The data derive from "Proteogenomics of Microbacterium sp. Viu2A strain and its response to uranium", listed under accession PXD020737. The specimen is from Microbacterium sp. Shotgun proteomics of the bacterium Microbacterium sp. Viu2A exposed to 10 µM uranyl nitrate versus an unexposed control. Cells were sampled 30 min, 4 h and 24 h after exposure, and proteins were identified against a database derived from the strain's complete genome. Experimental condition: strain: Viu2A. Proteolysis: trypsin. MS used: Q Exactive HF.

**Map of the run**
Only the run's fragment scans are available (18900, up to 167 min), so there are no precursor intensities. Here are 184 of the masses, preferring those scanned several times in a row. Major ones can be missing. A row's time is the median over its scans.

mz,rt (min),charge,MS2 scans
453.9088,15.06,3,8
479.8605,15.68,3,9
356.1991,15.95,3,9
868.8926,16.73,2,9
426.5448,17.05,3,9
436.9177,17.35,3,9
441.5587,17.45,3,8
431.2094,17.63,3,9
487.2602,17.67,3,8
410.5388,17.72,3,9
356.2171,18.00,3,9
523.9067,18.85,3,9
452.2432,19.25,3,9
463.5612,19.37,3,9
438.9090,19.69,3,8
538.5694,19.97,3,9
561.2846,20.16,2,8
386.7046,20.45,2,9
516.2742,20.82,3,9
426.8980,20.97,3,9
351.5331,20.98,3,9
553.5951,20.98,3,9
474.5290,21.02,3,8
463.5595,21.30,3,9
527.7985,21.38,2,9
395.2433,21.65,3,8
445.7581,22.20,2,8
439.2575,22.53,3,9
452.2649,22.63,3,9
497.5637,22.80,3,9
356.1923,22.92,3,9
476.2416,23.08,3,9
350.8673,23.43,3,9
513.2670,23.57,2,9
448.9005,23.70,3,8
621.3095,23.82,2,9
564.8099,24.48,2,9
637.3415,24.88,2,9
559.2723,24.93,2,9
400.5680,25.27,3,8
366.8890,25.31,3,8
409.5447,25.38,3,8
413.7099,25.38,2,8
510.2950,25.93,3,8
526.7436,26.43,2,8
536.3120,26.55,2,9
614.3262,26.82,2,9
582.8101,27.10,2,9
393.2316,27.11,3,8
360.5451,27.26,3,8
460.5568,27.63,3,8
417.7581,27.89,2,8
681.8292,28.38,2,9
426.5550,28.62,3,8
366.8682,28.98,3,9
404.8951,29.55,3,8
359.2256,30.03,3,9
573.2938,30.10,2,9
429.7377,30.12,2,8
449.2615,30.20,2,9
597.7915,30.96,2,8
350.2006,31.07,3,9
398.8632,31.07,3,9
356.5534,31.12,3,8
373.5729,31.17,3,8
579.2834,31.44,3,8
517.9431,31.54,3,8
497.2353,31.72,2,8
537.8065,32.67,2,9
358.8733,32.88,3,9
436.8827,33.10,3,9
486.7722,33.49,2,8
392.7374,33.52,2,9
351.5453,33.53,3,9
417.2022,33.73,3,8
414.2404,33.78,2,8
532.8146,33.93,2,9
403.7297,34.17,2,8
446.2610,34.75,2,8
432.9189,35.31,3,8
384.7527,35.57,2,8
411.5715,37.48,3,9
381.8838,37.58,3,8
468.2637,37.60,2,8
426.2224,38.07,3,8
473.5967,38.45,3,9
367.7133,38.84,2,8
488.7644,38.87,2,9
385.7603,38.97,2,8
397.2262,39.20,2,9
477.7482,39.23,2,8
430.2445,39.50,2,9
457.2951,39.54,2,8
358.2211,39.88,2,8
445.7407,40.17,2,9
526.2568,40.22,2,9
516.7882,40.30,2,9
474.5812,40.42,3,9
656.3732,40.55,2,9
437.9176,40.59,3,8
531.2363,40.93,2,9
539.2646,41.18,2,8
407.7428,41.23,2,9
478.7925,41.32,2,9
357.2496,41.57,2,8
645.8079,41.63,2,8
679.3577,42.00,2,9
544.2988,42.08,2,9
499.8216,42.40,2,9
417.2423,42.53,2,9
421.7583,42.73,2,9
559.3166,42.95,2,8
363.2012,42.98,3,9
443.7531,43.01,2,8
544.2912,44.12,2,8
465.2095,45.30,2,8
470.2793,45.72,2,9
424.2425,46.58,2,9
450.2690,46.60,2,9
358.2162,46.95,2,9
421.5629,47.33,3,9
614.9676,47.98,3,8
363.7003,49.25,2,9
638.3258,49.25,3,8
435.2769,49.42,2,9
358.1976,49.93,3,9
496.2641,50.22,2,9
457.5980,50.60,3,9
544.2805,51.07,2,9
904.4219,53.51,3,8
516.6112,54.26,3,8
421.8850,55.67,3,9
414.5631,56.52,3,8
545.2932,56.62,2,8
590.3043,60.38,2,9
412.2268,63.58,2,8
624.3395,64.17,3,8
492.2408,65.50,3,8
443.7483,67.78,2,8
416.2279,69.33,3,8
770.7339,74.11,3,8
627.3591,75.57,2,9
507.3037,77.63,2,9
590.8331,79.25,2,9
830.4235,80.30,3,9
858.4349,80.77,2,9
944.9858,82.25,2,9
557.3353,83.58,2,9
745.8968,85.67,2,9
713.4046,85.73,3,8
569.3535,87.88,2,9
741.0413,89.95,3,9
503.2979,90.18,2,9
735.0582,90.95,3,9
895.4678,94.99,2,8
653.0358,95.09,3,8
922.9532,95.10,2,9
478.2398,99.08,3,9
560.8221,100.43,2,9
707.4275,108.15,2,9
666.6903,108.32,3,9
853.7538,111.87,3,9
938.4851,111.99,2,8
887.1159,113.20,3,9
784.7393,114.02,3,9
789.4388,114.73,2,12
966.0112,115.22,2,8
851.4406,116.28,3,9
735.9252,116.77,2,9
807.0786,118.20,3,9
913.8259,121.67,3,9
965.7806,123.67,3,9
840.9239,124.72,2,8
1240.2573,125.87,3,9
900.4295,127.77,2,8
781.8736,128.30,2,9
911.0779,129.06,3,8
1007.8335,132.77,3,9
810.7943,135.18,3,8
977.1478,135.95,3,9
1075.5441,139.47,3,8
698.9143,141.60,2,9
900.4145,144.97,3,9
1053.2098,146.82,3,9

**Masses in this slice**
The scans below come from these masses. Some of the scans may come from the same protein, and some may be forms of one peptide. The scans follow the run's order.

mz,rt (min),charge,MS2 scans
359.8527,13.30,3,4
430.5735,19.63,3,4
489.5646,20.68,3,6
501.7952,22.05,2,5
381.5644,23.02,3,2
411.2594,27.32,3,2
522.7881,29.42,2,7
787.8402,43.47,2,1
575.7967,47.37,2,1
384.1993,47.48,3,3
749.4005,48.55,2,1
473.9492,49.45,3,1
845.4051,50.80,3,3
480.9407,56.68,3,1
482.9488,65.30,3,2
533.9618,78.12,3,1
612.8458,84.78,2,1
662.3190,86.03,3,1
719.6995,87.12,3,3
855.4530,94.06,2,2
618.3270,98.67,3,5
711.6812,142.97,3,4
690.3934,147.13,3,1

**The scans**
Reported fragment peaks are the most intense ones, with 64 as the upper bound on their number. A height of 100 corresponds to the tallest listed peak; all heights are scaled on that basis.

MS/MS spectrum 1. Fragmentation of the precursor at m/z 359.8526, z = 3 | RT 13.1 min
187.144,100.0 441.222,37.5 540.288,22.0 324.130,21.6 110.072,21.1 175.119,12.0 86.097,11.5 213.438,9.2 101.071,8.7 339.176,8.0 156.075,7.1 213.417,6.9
ID: TIADHVHER
Match confidence: 99%
Peak assignments:
187.144,100.0 [a2] 441.222,37.5 [y3] 540.288,22.0 [y4] 324.130,21.6 [int ADH] 110.072,21.1 [Imm-H] 175.119,12.0 [y1] 86.097,11.5 [Imm-L/I] 213.438,9.2 [?] 101.071,8.7 [?] 339.176,8.0 [y5 2+] 156.075,7.1 [?] 213.417,6.9 [?]

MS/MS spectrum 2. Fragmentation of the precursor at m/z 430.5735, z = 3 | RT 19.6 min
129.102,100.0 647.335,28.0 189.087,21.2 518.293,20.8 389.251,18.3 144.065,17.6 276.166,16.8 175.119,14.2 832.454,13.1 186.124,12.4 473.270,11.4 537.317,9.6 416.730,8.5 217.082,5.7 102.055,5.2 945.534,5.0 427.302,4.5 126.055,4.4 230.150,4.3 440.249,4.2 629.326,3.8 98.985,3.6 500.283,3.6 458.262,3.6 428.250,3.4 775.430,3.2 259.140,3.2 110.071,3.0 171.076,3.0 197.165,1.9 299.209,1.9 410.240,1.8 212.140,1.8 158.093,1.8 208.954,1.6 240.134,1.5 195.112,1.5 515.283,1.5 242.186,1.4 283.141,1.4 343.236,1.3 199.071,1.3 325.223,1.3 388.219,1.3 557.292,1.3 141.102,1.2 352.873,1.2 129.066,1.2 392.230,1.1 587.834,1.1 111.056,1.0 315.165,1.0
ID: DTKLGKEEITR
Match confidence: 99%
Peak assignments:
129.102,100.0 [?] 647.335,28.0 [y5] 189.087,21.2 [a2] 518.293,20.8 [y4] 389.251,18.3 [y3] 144.065,17.6 [?] 276.166,16.8 [y2] 175.119,14.2 [y1] 832.454,13.1 [y7] 186.124,12.4 [y3-H2O 2+] 473.270,11.4 [y8 2+] 537.317,9.6 [y9 2+] 416.730,8.5 [y7 2+] 217.082,5.7 [b2] 102.055,5.2 [Imm-E] 945.534,5.0 [y8] 427.302,4.5 [int KLGK] 126.055,4.4 [?] 230.150,4.3 [int TK] 440.249,4.2 [b4-H2O] 629.326,3.8 [y5-H2O] 98.985,3.6 [?] 500.283,3.6 [y4-H2O] 458.262,3.6 [b4] 428.250,3.4 [int LGKE] 775.430,3.2 [y6] 259.140,3.2 [y2-NH3] 110.071,3.0 [?] 171.076,3.0 [?] 197.165,1.9 [?] 299.209,1.9 [int KLG] 410.240,1.8 [?] 212.140,1.8 [int TK-H2O] 158.093,1.8 [y1-NH3] 208.954,1.6 [?] 240.134,1.5 [?] 195.112,1.5 [?] 515.283,1.5 [b5] 242.186,1.4 [int KL] 283.141,1.4 [?] 343.236,1.3 [int TKL] 199.071,1.3 [b2-H2O] 325.223,1.3 [int TKL-H2O] 388.219,1.3 [y6 2+] 557.292,1.3 [?] 141.102,1.2 [?] 352.873,1.2 [?] 129.066,1.2 [?] 392.230,1.1 [y10 3+] 587.834,1.1 [?] 111.056,1.0 [?] 315.165,1.0 [y5-H2O 2+]

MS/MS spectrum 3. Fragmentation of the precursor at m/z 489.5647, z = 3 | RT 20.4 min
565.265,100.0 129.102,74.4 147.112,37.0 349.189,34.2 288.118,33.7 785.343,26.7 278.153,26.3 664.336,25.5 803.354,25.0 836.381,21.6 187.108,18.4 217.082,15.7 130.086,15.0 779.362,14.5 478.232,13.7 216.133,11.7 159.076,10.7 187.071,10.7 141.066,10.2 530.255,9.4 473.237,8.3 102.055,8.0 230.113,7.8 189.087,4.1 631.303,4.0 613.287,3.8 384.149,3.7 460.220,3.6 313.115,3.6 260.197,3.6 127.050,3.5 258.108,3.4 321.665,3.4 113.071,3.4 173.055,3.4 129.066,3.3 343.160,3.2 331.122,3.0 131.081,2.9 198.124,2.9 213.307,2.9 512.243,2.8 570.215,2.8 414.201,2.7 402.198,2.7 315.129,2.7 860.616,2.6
ID: SKGEAGTGDVSEAMK
Match confidence: 99%
Peak assignments:
565.265,100.0 [y5] 129.102,74.4 [y1-H2O] 147.112,37.0 [y1] 349.189,34.2 [y3] 288.118,33.7 [int SEA] 785.343,26.7 [b9-H2O] 278.153,26.3 [y2] 664.336,25.5 [y6] 803.354,25.0 [b9] 836.381,21.6 [y8] 187.108,18.4 [int VS] 217.082,15.7 [int SE] 130.086,15.0 [y1-NH3] 779.362,14.5 [y7] 478.232,13.7 [y4] 216.133,11.7 [b2] 159.076,10.7 [int GT] 187.071,10.7 [int GE] 141.066,10.2 [int GT-H2O] 530.255,9.4 [b6] 473.237,8.3 [b5] 102.055,8.0 [Imm-E] 230.113,7.8 [int AGT] 189.087,4.1 [int SE-CO] 631.303,4.0 [b7] 613.287,3.8 [b7-H2O] 384.149,3.7 [?] 460.220,3.6 [y4-H2O] 313.115,3.6 [?] 260.197,3.6 [?] 127.050,3.5 [?] 258.108,3.4 [int GEA] 321.665,3.4 [?] 113.071,3.4 [?] 173.055,3.4 [int GD] 129.066,3.3 [int AG] 343.160,3.2 [?] 331.122,3.0 [int GTGD] 131.081,2.9 [int GT-CO] 198.124,2.9 [b2-H2O] 213.307,2.9 [?] 512.243,2.8 [b6-H2O] 570.215,2.8 [?] 414.201,2.7 [?] 402.198,2.7 [b4] 315.129,2.7 [int GEAG] 860.616,2.6 [?]

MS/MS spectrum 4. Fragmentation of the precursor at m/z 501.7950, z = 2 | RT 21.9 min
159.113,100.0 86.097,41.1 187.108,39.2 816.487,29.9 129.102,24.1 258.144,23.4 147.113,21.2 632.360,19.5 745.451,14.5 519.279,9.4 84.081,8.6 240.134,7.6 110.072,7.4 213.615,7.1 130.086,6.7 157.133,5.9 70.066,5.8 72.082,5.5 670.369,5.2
ID: SVALIEKDK
Match confidence: 99%
Peak assignments:
159.113,100.0 [a2] 86.097,41.1 [Imm-L/I] 187.108,39.2 [b2] 816.487,29.9 [y7] 129.102,24.1 [y1-H2O] 258.144,23.4 [b3] 147.113,21.2 [y1] 632.360,19.5 [y5] 745.451,14.5 [y6] 519.279,9.4 [y4] 84.081,8.6 [Imm-K-NH3] 240.134,7.6 [b3-H2O] 110.072,7.4 [?] 213.615,7.1 [?] 130.086,6.7 [y1-NH3] 157.133,5.9 [?] 70.066,5.8 [?] 72.082,5.5 [Imm-V] 670.369,5.2 [?]

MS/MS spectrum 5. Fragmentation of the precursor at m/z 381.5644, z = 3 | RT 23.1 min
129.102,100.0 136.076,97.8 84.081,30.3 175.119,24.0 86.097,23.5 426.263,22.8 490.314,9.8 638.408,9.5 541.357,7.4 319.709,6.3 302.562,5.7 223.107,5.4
ID: YKVNPPLRR
Match confidence: 99%
Peak assignments:
129.102,100.0 [?] 136.076,97.8 [Imm-Y] 84.081,30.3 [Imm-K-NH3] 175.119,24.0 [y1] 86.097,23.5 [Imm-L/I] 426.263,22.8 [y7 2+] 490.314,9.8 [y8 2+] 638.408,9.5 [y5] 541.357,7.4 [y4] 319.709,6.3 [y5 2+] 302.562,5.7 [?] 223.107,5.4 [?]

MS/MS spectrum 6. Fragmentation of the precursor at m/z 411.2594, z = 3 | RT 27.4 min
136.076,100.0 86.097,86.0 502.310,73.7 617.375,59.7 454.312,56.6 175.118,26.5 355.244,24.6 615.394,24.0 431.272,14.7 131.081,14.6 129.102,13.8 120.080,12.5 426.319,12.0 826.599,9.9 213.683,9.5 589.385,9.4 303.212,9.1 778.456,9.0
ID: RVVVYIAQKR
Match confidence: 99%
Peak assignments:
136.076,100.0 [Imm-Y] 86.097,86.0 [Imm-L/I] 502.310,73.7 [y4] 617.375,59.7 [b5] 454.312,56.6 [b4] 175.118,26.5 [y1] 355.244,24.6 [b3] 615.394,24.0 [y5] 431.272,14.7 [y3] 131.081,14.6 [?] 129.102,13.8 [?] 120.080,12.5 [b2-NH3 2+] 426.319,12.0 [a4] 826.599,9.9 [?] 213.683,9.5 [?] 589.385,9.4 [?] 303.212,9.1 [y2] 778.456,9.0 [y6]

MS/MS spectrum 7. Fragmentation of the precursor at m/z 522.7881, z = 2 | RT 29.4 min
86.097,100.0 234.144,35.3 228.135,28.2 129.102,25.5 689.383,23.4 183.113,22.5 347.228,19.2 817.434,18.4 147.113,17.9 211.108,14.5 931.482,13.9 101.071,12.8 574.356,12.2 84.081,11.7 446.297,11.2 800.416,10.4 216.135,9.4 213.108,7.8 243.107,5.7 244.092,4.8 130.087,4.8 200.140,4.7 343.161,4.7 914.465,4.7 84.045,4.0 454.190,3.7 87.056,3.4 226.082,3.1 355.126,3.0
ID: LNQDQVLSK
Match confidence: 99%
Peak assignments:
86.097,100.0 [Imm-L/I] 234.144,35.3 [y2] 228.135,28.2 [b2] 129.102,25.5 [y1-H2O] 689.383,23.4 [y6] 183.113,22.5 [?] 347.228,19.2 [y3] 817.434,18.4 [y7] 147.113,17.9 [y1] 211.108,14.5 [b2-NH3] 931.482,13.9 [y8] 101.071,12.8 [Imm-Q] 574.356,12.2 [y5] 84.081,11.7 [Imm-K-NH3] 446.297,11.2 [y4] 800.416,10.4 [y7-NH3] 216.135,9.4 [y2-H2O] 213.108,7.8 [?] 243.107,5.7 [int NQ] 244.092,4.8 [int QD] 130.087,4.8 [y1-NH3] 200.140,4.7 [a2] 343.161,4.7 [int DQV] 914.465,4.7 [y8-NH3] 84.045,4.0 [Imm-Q-NH3] 454.190,3.7 [b4-NH3] 87.056,3.4 [Imm-N] 226.082,3.1 [?] 355.126,3.0 [?]

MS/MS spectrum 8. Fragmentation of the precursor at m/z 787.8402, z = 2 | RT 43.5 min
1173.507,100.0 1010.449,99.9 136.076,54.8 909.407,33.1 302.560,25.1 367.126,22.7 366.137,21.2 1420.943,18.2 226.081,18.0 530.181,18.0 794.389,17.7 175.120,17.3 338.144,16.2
ID: ENGTYTDNSAEAFR
Match confidence: 90%
Peak assignments:
1173.507,100.0 [y10] 1010.449,99.9 [y9] 136.076,54.8 [Imm-Y] 909.407,33.1 [y8] 302.560,25.1 [?] 367.126,22.7 [?] 366.137,21.2 [?] 1420.943,18.2 [?] 226.081,18.0 [b2-H2O] 530.181,18.0 [?] 794.389,17.7 [y7] 175.120,17.3 [y1] 338.144,16.2 [?]

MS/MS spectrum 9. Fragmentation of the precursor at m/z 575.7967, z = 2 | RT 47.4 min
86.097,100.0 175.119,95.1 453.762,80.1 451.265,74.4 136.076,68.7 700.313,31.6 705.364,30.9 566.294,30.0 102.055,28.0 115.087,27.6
ID: EDALRDIYR
Match confidence: 99%
Peak assignments:
86.097,100.0 [Imm-L/I] 175.119,95.1 [y1] 453.762,80.1 [y7 2+] 451.265,74.4 [y3] 136.076,68.7 [Imm-Y] 700.313,31.6 [b6] 705.364,30.9 [y5-NH3] 566.294,30.0 [y4] 102.055,28.0 [a1] 115.087,27.6 [?]

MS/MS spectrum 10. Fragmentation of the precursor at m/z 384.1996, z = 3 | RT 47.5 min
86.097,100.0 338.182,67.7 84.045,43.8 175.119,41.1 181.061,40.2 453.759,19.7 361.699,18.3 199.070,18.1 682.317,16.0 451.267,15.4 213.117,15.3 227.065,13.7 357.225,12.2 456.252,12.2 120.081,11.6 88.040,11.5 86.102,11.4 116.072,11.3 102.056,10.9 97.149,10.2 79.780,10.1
Same neutral mass as scan 9, in a different charge state and at about the same time. Shared peaks include scan 9's y1, y3 and y7 2+.
ID: EDALRDIYR
Match confidence: 99%
Peak assignments:
86.097,100.0 [Imm-L/I] 338.182,67.7 [y2] 84.045,43.8 [Imm-E-H2O] 175.119,41.1 [y1] 181.061,40.2 [?] 453.759,19.7 [y7 2+] 361.699,18.3 [y5 2+] 199.070,18.1 [?] 682.317,16.0 [b6-H2O] 451.267,15.4 [y3] 213.117,15.3 [?] 227.065,13.7 [b2-H2O] 357.225,12.2 [?] 456.252,12.2 [?] 120.081,11.6 [?] 88.040,11.5 [Imm-D] 86.102,11.4 [?] 116.072,11.3 [?] 102.056,10.9 [a1] 97.149,10.2 [?] 79.780,10.1 [?]

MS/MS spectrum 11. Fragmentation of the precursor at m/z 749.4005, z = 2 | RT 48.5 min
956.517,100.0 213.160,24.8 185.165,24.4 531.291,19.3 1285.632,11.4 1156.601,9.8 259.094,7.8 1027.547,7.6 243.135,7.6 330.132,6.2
ID: VIEEAPSAGIPASTR
Match confidence: 90%
Peak assignments:
956.517,100.0 [y10] 213.160,24.8 [b2] 185.165,24.4 [a2] 531.291,19.3 [y5] 1285.632,11.4 [y13] 1156.601,9.8 [y12] 259.094,7.8 [int EE] 1027.547,7.6 [y11] 243.135,7.6 [int IE] 330.132,6.2 [int EEA]

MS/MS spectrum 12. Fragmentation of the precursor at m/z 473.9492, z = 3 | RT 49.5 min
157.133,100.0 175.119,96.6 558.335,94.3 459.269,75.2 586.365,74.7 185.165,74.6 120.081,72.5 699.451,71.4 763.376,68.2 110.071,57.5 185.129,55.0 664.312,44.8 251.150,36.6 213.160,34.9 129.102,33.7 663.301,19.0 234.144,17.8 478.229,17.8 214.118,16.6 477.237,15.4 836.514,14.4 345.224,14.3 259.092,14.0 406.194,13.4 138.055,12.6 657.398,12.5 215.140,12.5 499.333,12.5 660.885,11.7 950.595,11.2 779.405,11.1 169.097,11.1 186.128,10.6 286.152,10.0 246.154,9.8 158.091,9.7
ID: VLEELHISPVKR
Match confidence: 99%
Peak assignments:
157.133,100.0 [?] 175.119,96.6 [y1] 558.335,94.3 [?] 459.269,75.2 [?] 586.365,74.7 [y5] 185.165,74.6 [a2] 120.081,72.5 [?] 699.451,71.4 [y6] 763.376,68.2 [?] 110.071,57.5 [Imm-H] 185.129,55.0 [?] 664.312,44.8 [?] 251.150,36.6 [?] 213.160,34.9 [b2] 129.102,33.7 [?] 663.301,19.0 [?] 234.144,17.8 [?] 478.229,17.8 [?] 214.118,16.6 [?] 477.237,15.4 [?] 836.514,14.4 [y7] 345.224,14.3 [?] 259.092,14.0 [?] 406.194,13.4 [?] 138.055,12.6 [?] 657.398,12.5 [?] 215.140,12.5 [?] 499.333,12.5 [y4] 660.885,11.7 [y11 2+] 950.595,11.2 [?] 779.405,11.1 [?] 169.097,11.1 [?] 186.128,10.6 [?] 286.152,10.0 [?] 246.154,9.8 [?] 158.091,9.7 [y1-NH3]

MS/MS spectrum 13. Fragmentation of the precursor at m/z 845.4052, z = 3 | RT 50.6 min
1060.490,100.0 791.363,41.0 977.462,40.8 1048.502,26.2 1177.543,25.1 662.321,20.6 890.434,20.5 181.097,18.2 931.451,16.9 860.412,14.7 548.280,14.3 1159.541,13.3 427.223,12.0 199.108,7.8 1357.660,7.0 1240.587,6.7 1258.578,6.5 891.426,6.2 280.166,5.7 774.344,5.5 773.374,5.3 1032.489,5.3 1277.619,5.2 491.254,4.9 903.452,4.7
ID: STGERDTIAEPTVEASVENGTTNR
Match confidence: 99%
Peak assignments:
1060.490,100.0 [b10] 791.363,41.0 [y7] 977.462,40.8 [y9] 1048.502,26.2 [y10] 1177.543,25.1 [y11] 662.321,20.6 [y6] 890.434,20.5 [y8] 181.097,18.2 [int PT-H2O] 931.451,16.9 [b9] 860.412,14.7 [b8] 548.280,14.3 [y5] 1159.541,13.3 [y11-H2O] 427.223,12.0 [?] 199.108,7.8 [int PT] 1357.660,7.0 [b13] 1240.587,6.7 [b12-H2O] 1258.578,6.5 [?] 891.426,6.2 [?] 280.166,5.7 [?] 774.344,5.5 [y7-NH3] 773.374,5.3 [?] 1032.489,5.3 [a10] 1277.619,5.2 [?] 491.254,4.9 [y4] 903.452,4.7 [a9]

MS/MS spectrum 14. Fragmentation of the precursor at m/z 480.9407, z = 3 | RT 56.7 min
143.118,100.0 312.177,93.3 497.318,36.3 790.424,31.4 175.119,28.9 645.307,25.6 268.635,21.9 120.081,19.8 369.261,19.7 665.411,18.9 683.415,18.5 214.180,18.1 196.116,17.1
ID: RIVQVSLAFDHR
Match confidence: 99%
Peak assignments:
143.118,100.0 [?] 312.177,93.3 [y2] 497.318,36.3 [b4] 790.424,31.4 [?] 175.119,28.9 [y1] 645.307,25.6 [y5] 268.635,21.9 [?] 120.081,19.8 [Imm-F] 369.261,19.7 [b3] 665.411,18.9 [b6-H2O] 683.415,18.5 [b6] 214.180,18.1 [?] 196.116,17.1 [?]

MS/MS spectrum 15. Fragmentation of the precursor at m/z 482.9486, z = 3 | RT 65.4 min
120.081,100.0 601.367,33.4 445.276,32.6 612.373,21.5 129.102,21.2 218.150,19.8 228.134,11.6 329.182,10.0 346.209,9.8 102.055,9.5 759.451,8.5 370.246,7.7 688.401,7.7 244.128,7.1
ID: KLQIEFSGVVQAK
Match confidence: 99%
Peak assignments:
120.081,100.0 [Imm-F] 601.367,33.4 [y6] 445.276,32.6 [y4] 612.373,21.5 [b5] 129.102,21.2 [y1-H2O] 218.150,19.8 [y2] 228.134,11.6 [int VQ] 329.182,10.0 [y3-NH3] 346.209,9.8 [y3] 102.055,9.5 [Imm-E] 759.451,8.5 [b6] 370.246,7.7 [b3] 688.401,7.7 [y7] 244.128,7.1 [int SGV]

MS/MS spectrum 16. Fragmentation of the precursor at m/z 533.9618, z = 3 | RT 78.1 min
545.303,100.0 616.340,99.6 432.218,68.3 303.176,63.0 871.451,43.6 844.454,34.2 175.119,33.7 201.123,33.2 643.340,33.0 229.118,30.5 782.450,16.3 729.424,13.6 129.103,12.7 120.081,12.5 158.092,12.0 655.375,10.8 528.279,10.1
ID: TDKQGIIDIALEGAR
Match confidence: 99%
Peak assignments:
545.303,100.0 [y5] 616.340,99.6 [y6] 432.218,68.3 [y4] 303.176,63.0 [y3] 871.451,43.6 [b8] 844.454,34.2 [y8] 175.119,33.7 [y1] 201.123,33.2 [int ID-CO] 643.340,33.0 [b6] 229.118,30.5 [int ID] 782.450,16.3 [?] 729.424,13.6 [y7] 129.103,12.7 [?] 120.081,12.5 [?] 158.092,12.0 [y1-NH3] 655.375,10.8 [?] 528.279,10.1 [?]

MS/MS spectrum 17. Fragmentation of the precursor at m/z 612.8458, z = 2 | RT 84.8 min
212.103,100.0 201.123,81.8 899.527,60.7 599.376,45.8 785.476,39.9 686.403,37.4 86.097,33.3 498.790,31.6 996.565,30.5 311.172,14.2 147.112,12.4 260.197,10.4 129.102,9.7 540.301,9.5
ID: DLPNVSPELLK
Match confidence: 99%
Peak assignments:
212.103,100.0 [int PN] 201.123,81.8 [a2] 899.527,60.7 [y8] 599.376,45.8 [y5] 785.476,39.9 [y7] 686.403,37.4 [y6] 86.097,33.3 [Imm-L/I] 498.790,31.6 [y9 2+] 996.565,30.5 [y9] 311.172,14.2 [int PNV] 147.112,12.4 [y1] 260.197,10.4 [y2] 129.102,9.7 [y1-H2O] 540.301,9.5 [?]

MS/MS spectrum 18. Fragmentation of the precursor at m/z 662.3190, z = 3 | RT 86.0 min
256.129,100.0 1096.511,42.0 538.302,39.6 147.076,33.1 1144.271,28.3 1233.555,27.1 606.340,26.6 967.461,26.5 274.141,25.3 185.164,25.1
ID: SSVLTYTHEWQDYVTR
Match confidence: 90%
Peak assignments:
256.129,100.0 [b3-H2O] 1096.511,42.0 [y8] 538.302,39.6 [y4] 147.076,33.1 [a2] 1144.271,28.3 [?] 1233.555,27.1 [y9] 606.340,26.6 [?] 967.461,26.5 [y7] 274.141,25.3 [b3] 185.164,25.1 [?]

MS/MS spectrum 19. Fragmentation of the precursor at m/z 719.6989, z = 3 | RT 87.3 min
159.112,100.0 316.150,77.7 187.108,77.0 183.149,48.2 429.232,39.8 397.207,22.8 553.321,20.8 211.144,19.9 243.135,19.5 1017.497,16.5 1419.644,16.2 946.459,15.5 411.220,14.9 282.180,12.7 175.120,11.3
ID: SVELVPLADDTATEYGIAHR
Match confidence: 90%
Peak assignments:
159.112,100.0 [a2] 316.150,77.7 [b3] 187.108,77.0 [b2] 183.149,48.2 [int PL-CO] 429.232,39.8 [b4] 397.207,22.8 [int PLAD] 553.321,20.8 [y5] 211.144,19.9 [int PL] 243.135,19.5 [int EL] 1017.497,16.5 [y9] 1419.644,16.2 [y13] 946.459,15.5 [y8] 411.220,14.9 [b4-H2O] 282.180,12.7 [int PLA] 175.120,11.3 [y1]

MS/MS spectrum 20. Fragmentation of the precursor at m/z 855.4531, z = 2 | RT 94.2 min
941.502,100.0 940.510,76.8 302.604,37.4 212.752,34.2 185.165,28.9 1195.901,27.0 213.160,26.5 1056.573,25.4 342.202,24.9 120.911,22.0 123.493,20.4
ID: VLELAEDPSLPELER
Match confidence: 60%
Peak assignments:
941.502,100.0 [?] 940.510,76.8 [y8] 302.604,37.4 [?] 212.752,34.2 [?] 185.165,28.9 [a2] 1195.901,27.0 [?] 213.160,26.5 [b2] 1056.573,25.4 [?] 342.202,24.9 [b3] 120.911,22.0 [?] 123.493,20.4 [?]

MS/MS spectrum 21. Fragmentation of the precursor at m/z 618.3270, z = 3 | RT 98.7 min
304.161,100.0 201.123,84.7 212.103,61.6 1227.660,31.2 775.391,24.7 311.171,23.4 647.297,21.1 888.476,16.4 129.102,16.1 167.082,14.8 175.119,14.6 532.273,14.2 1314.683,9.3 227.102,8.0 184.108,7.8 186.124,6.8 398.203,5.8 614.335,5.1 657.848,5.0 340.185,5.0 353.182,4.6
Relative to scan 17, this peptide measures about 628.28 Da heavier. Moved by the same mass: scan 17's y1 to 775.391 (y6 here), y2 to 888.476 (y7 here), y5 to 1227.660 (y10 here), y6 to 1314.683 (y11 here).
ID: DLPNVSPELLKDLDER
Match confidence: 99%
Peak assignments:
304.161,100.0 [y2] 201.123,84.7 [a2] 212.103,61.6 [int PN] 1227.660,31.2 [y10] 775.391,24.7 [y6] 311.171,23.4 [int PNV] 647.297,21.1 [y5] 888.476,16.4 [y7] 129.102,16.1 [?] 167.082,14.8 [?] 175.119,14.6 [y1] 532.273,14.2 [y4] 1314.683,9.3 [y11] 227.102,8.0 [int PE] 184.108,7.8 [int PN-CO] 186.124,6.8 [?] 398.203,5.8 [int PNVS] 614.335,5.1 [y10 2+] 657.848,5.0 [y11 2+] 340.185,5.0 [int PEL] 353.182,4.6 [?]

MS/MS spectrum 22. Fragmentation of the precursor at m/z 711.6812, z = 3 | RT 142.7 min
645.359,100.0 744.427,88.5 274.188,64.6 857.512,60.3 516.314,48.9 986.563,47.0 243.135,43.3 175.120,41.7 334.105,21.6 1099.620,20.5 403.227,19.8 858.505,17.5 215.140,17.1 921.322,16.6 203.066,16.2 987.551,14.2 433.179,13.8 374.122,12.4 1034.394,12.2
ID: SDMVDDEEILELVELEVR
Match confidence: 99%
Peak assignments:
645.359,100.0 [y5] 744.427,88.5 [y6] 274.188,64.6 [y2] 857.512,60.3 [y7] 516.314,48.9 [y4] 986.563,47.0 [y8] 243.135,43.3 [int EI] 175.120,41.7 [y1] 334.105,21.6 [b3] 1099.620,20.5 [y9] 403.227,19.8 [y3] 858.505,17.5 [?] 215.140,17.1 [int EI-CO] 921.322,16.6 [b8] 203.066,16.2 [b2] 987.551,14.2 [?] 433.179,13.8 [b4] 374.122,12.4 [int DEE] 1034.394,12.2 [b9]

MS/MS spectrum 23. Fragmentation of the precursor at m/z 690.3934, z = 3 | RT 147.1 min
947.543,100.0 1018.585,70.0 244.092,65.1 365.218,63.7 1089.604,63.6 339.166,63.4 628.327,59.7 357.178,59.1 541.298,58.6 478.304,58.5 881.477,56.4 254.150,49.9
ID: ENLVTAPVGVAAGEVIALFAK
Match confidence: 90%
Peak assignments:
947.543,100.0 [y9] 1018.585,70.0 [y10] 244.092,65.1 [b2] 365.218,63.7 [y3] 1089.604,63.6 [?] 339.166,63.4 [b3-H2O] 628.327,59.7 [b6] 357.178,59.1 [b3] 541.298,58.6 [?] 478.304,58.5 [y4] 881.477,56.4 [b9] 254.150,49.9 [int PVG]

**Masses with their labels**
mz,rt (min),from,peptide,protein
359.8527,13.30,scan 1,TIADHVHER,Low specificity L-threonine aldolase (A0AAJ5VA00)
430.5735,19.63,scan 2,DTKLGKEEITR,rpoB
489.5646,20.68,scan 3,SKGEAGTGDVSEAMK,pdxS
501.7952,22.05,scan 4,SVALIEKDK,pdhD
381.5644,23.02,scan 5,YKVNPPLRR,pyrC
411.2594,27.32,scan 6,RVVVYIAQKR,rpoB
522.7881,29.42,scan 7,LNQDQVLSK,rpmI
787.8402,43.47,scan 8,ENGTYTDNSAEAFR,Alpha/beta hydrolase (A0ACD4B417)
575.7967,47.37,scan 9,EDALRDIYR,rpoB
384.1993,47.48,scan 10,EDALRDIYR,rpoB
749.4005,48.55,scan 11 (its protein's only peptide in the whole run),VIEEAPSAGIPASTR,biotin carboxylase (A0A4Y4B7V8) (rests on one peptide)
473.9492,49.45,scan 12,VLEELHISPVKR,gmk
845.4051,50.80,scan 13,STGERDTIAEPTVEASVENGTTNR,Xaa-Pro aminopeptidase (A0AAD3ZZT5)
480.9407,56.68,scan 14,RIVQVSLAFDHR,Dihydrolipoamide acetyltransferase component of pyruvate dehydrogenase complex (A0AAD3ZYM6)
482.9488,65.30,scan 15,KLQIEFSGVVQAK,leuA
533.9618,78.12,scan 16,TDKQGIIDIALEGAR,leuA
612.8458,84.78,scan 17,DLPNVSPELLK,rpoB
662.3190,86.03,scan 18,SSVLTYTHEWQDYVTR,ileS
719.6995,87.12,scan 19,SVELVPLADDTATEYGIAHR,ileS
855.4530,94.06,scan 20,VLELAEDPSLPELER (uncertain),"ppk, if the peptide is right"
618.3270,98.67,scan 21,DLPNVSPELLKDLDER,rpoB
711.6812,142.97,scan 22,SDMVDDEEILELVELEVR,tuf
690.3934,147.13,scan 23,ENLVTAPVGVAAGEVIALFAK,guaB

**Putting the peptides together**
- Scans 2, 6, 9, 10, 17 and 21: 5 peptides of DNA-directed RNA polymerase subunit beta (rpoB, A0AAD3X169, Microbacterium maritypicum). These scans cover residues 259-267, 753-779 and 861-870 of its 1167 residues.
- Scans 15 and 16: 2 peptides of 2-isopropylmalate synthase (leuA, A0AAJ5VDW3, Microbacterium maritypicum). These scans cover residues 151-165 and 420-432 of its 584 residues.
- Scans 18 and 19: 2 peptides of Isoleucine--tRNA ligase (ileS, A0ACD4BAE7, Microbacterium maritypicum). These scans cover residues 132-147 and 915-934 of its 1129 residues.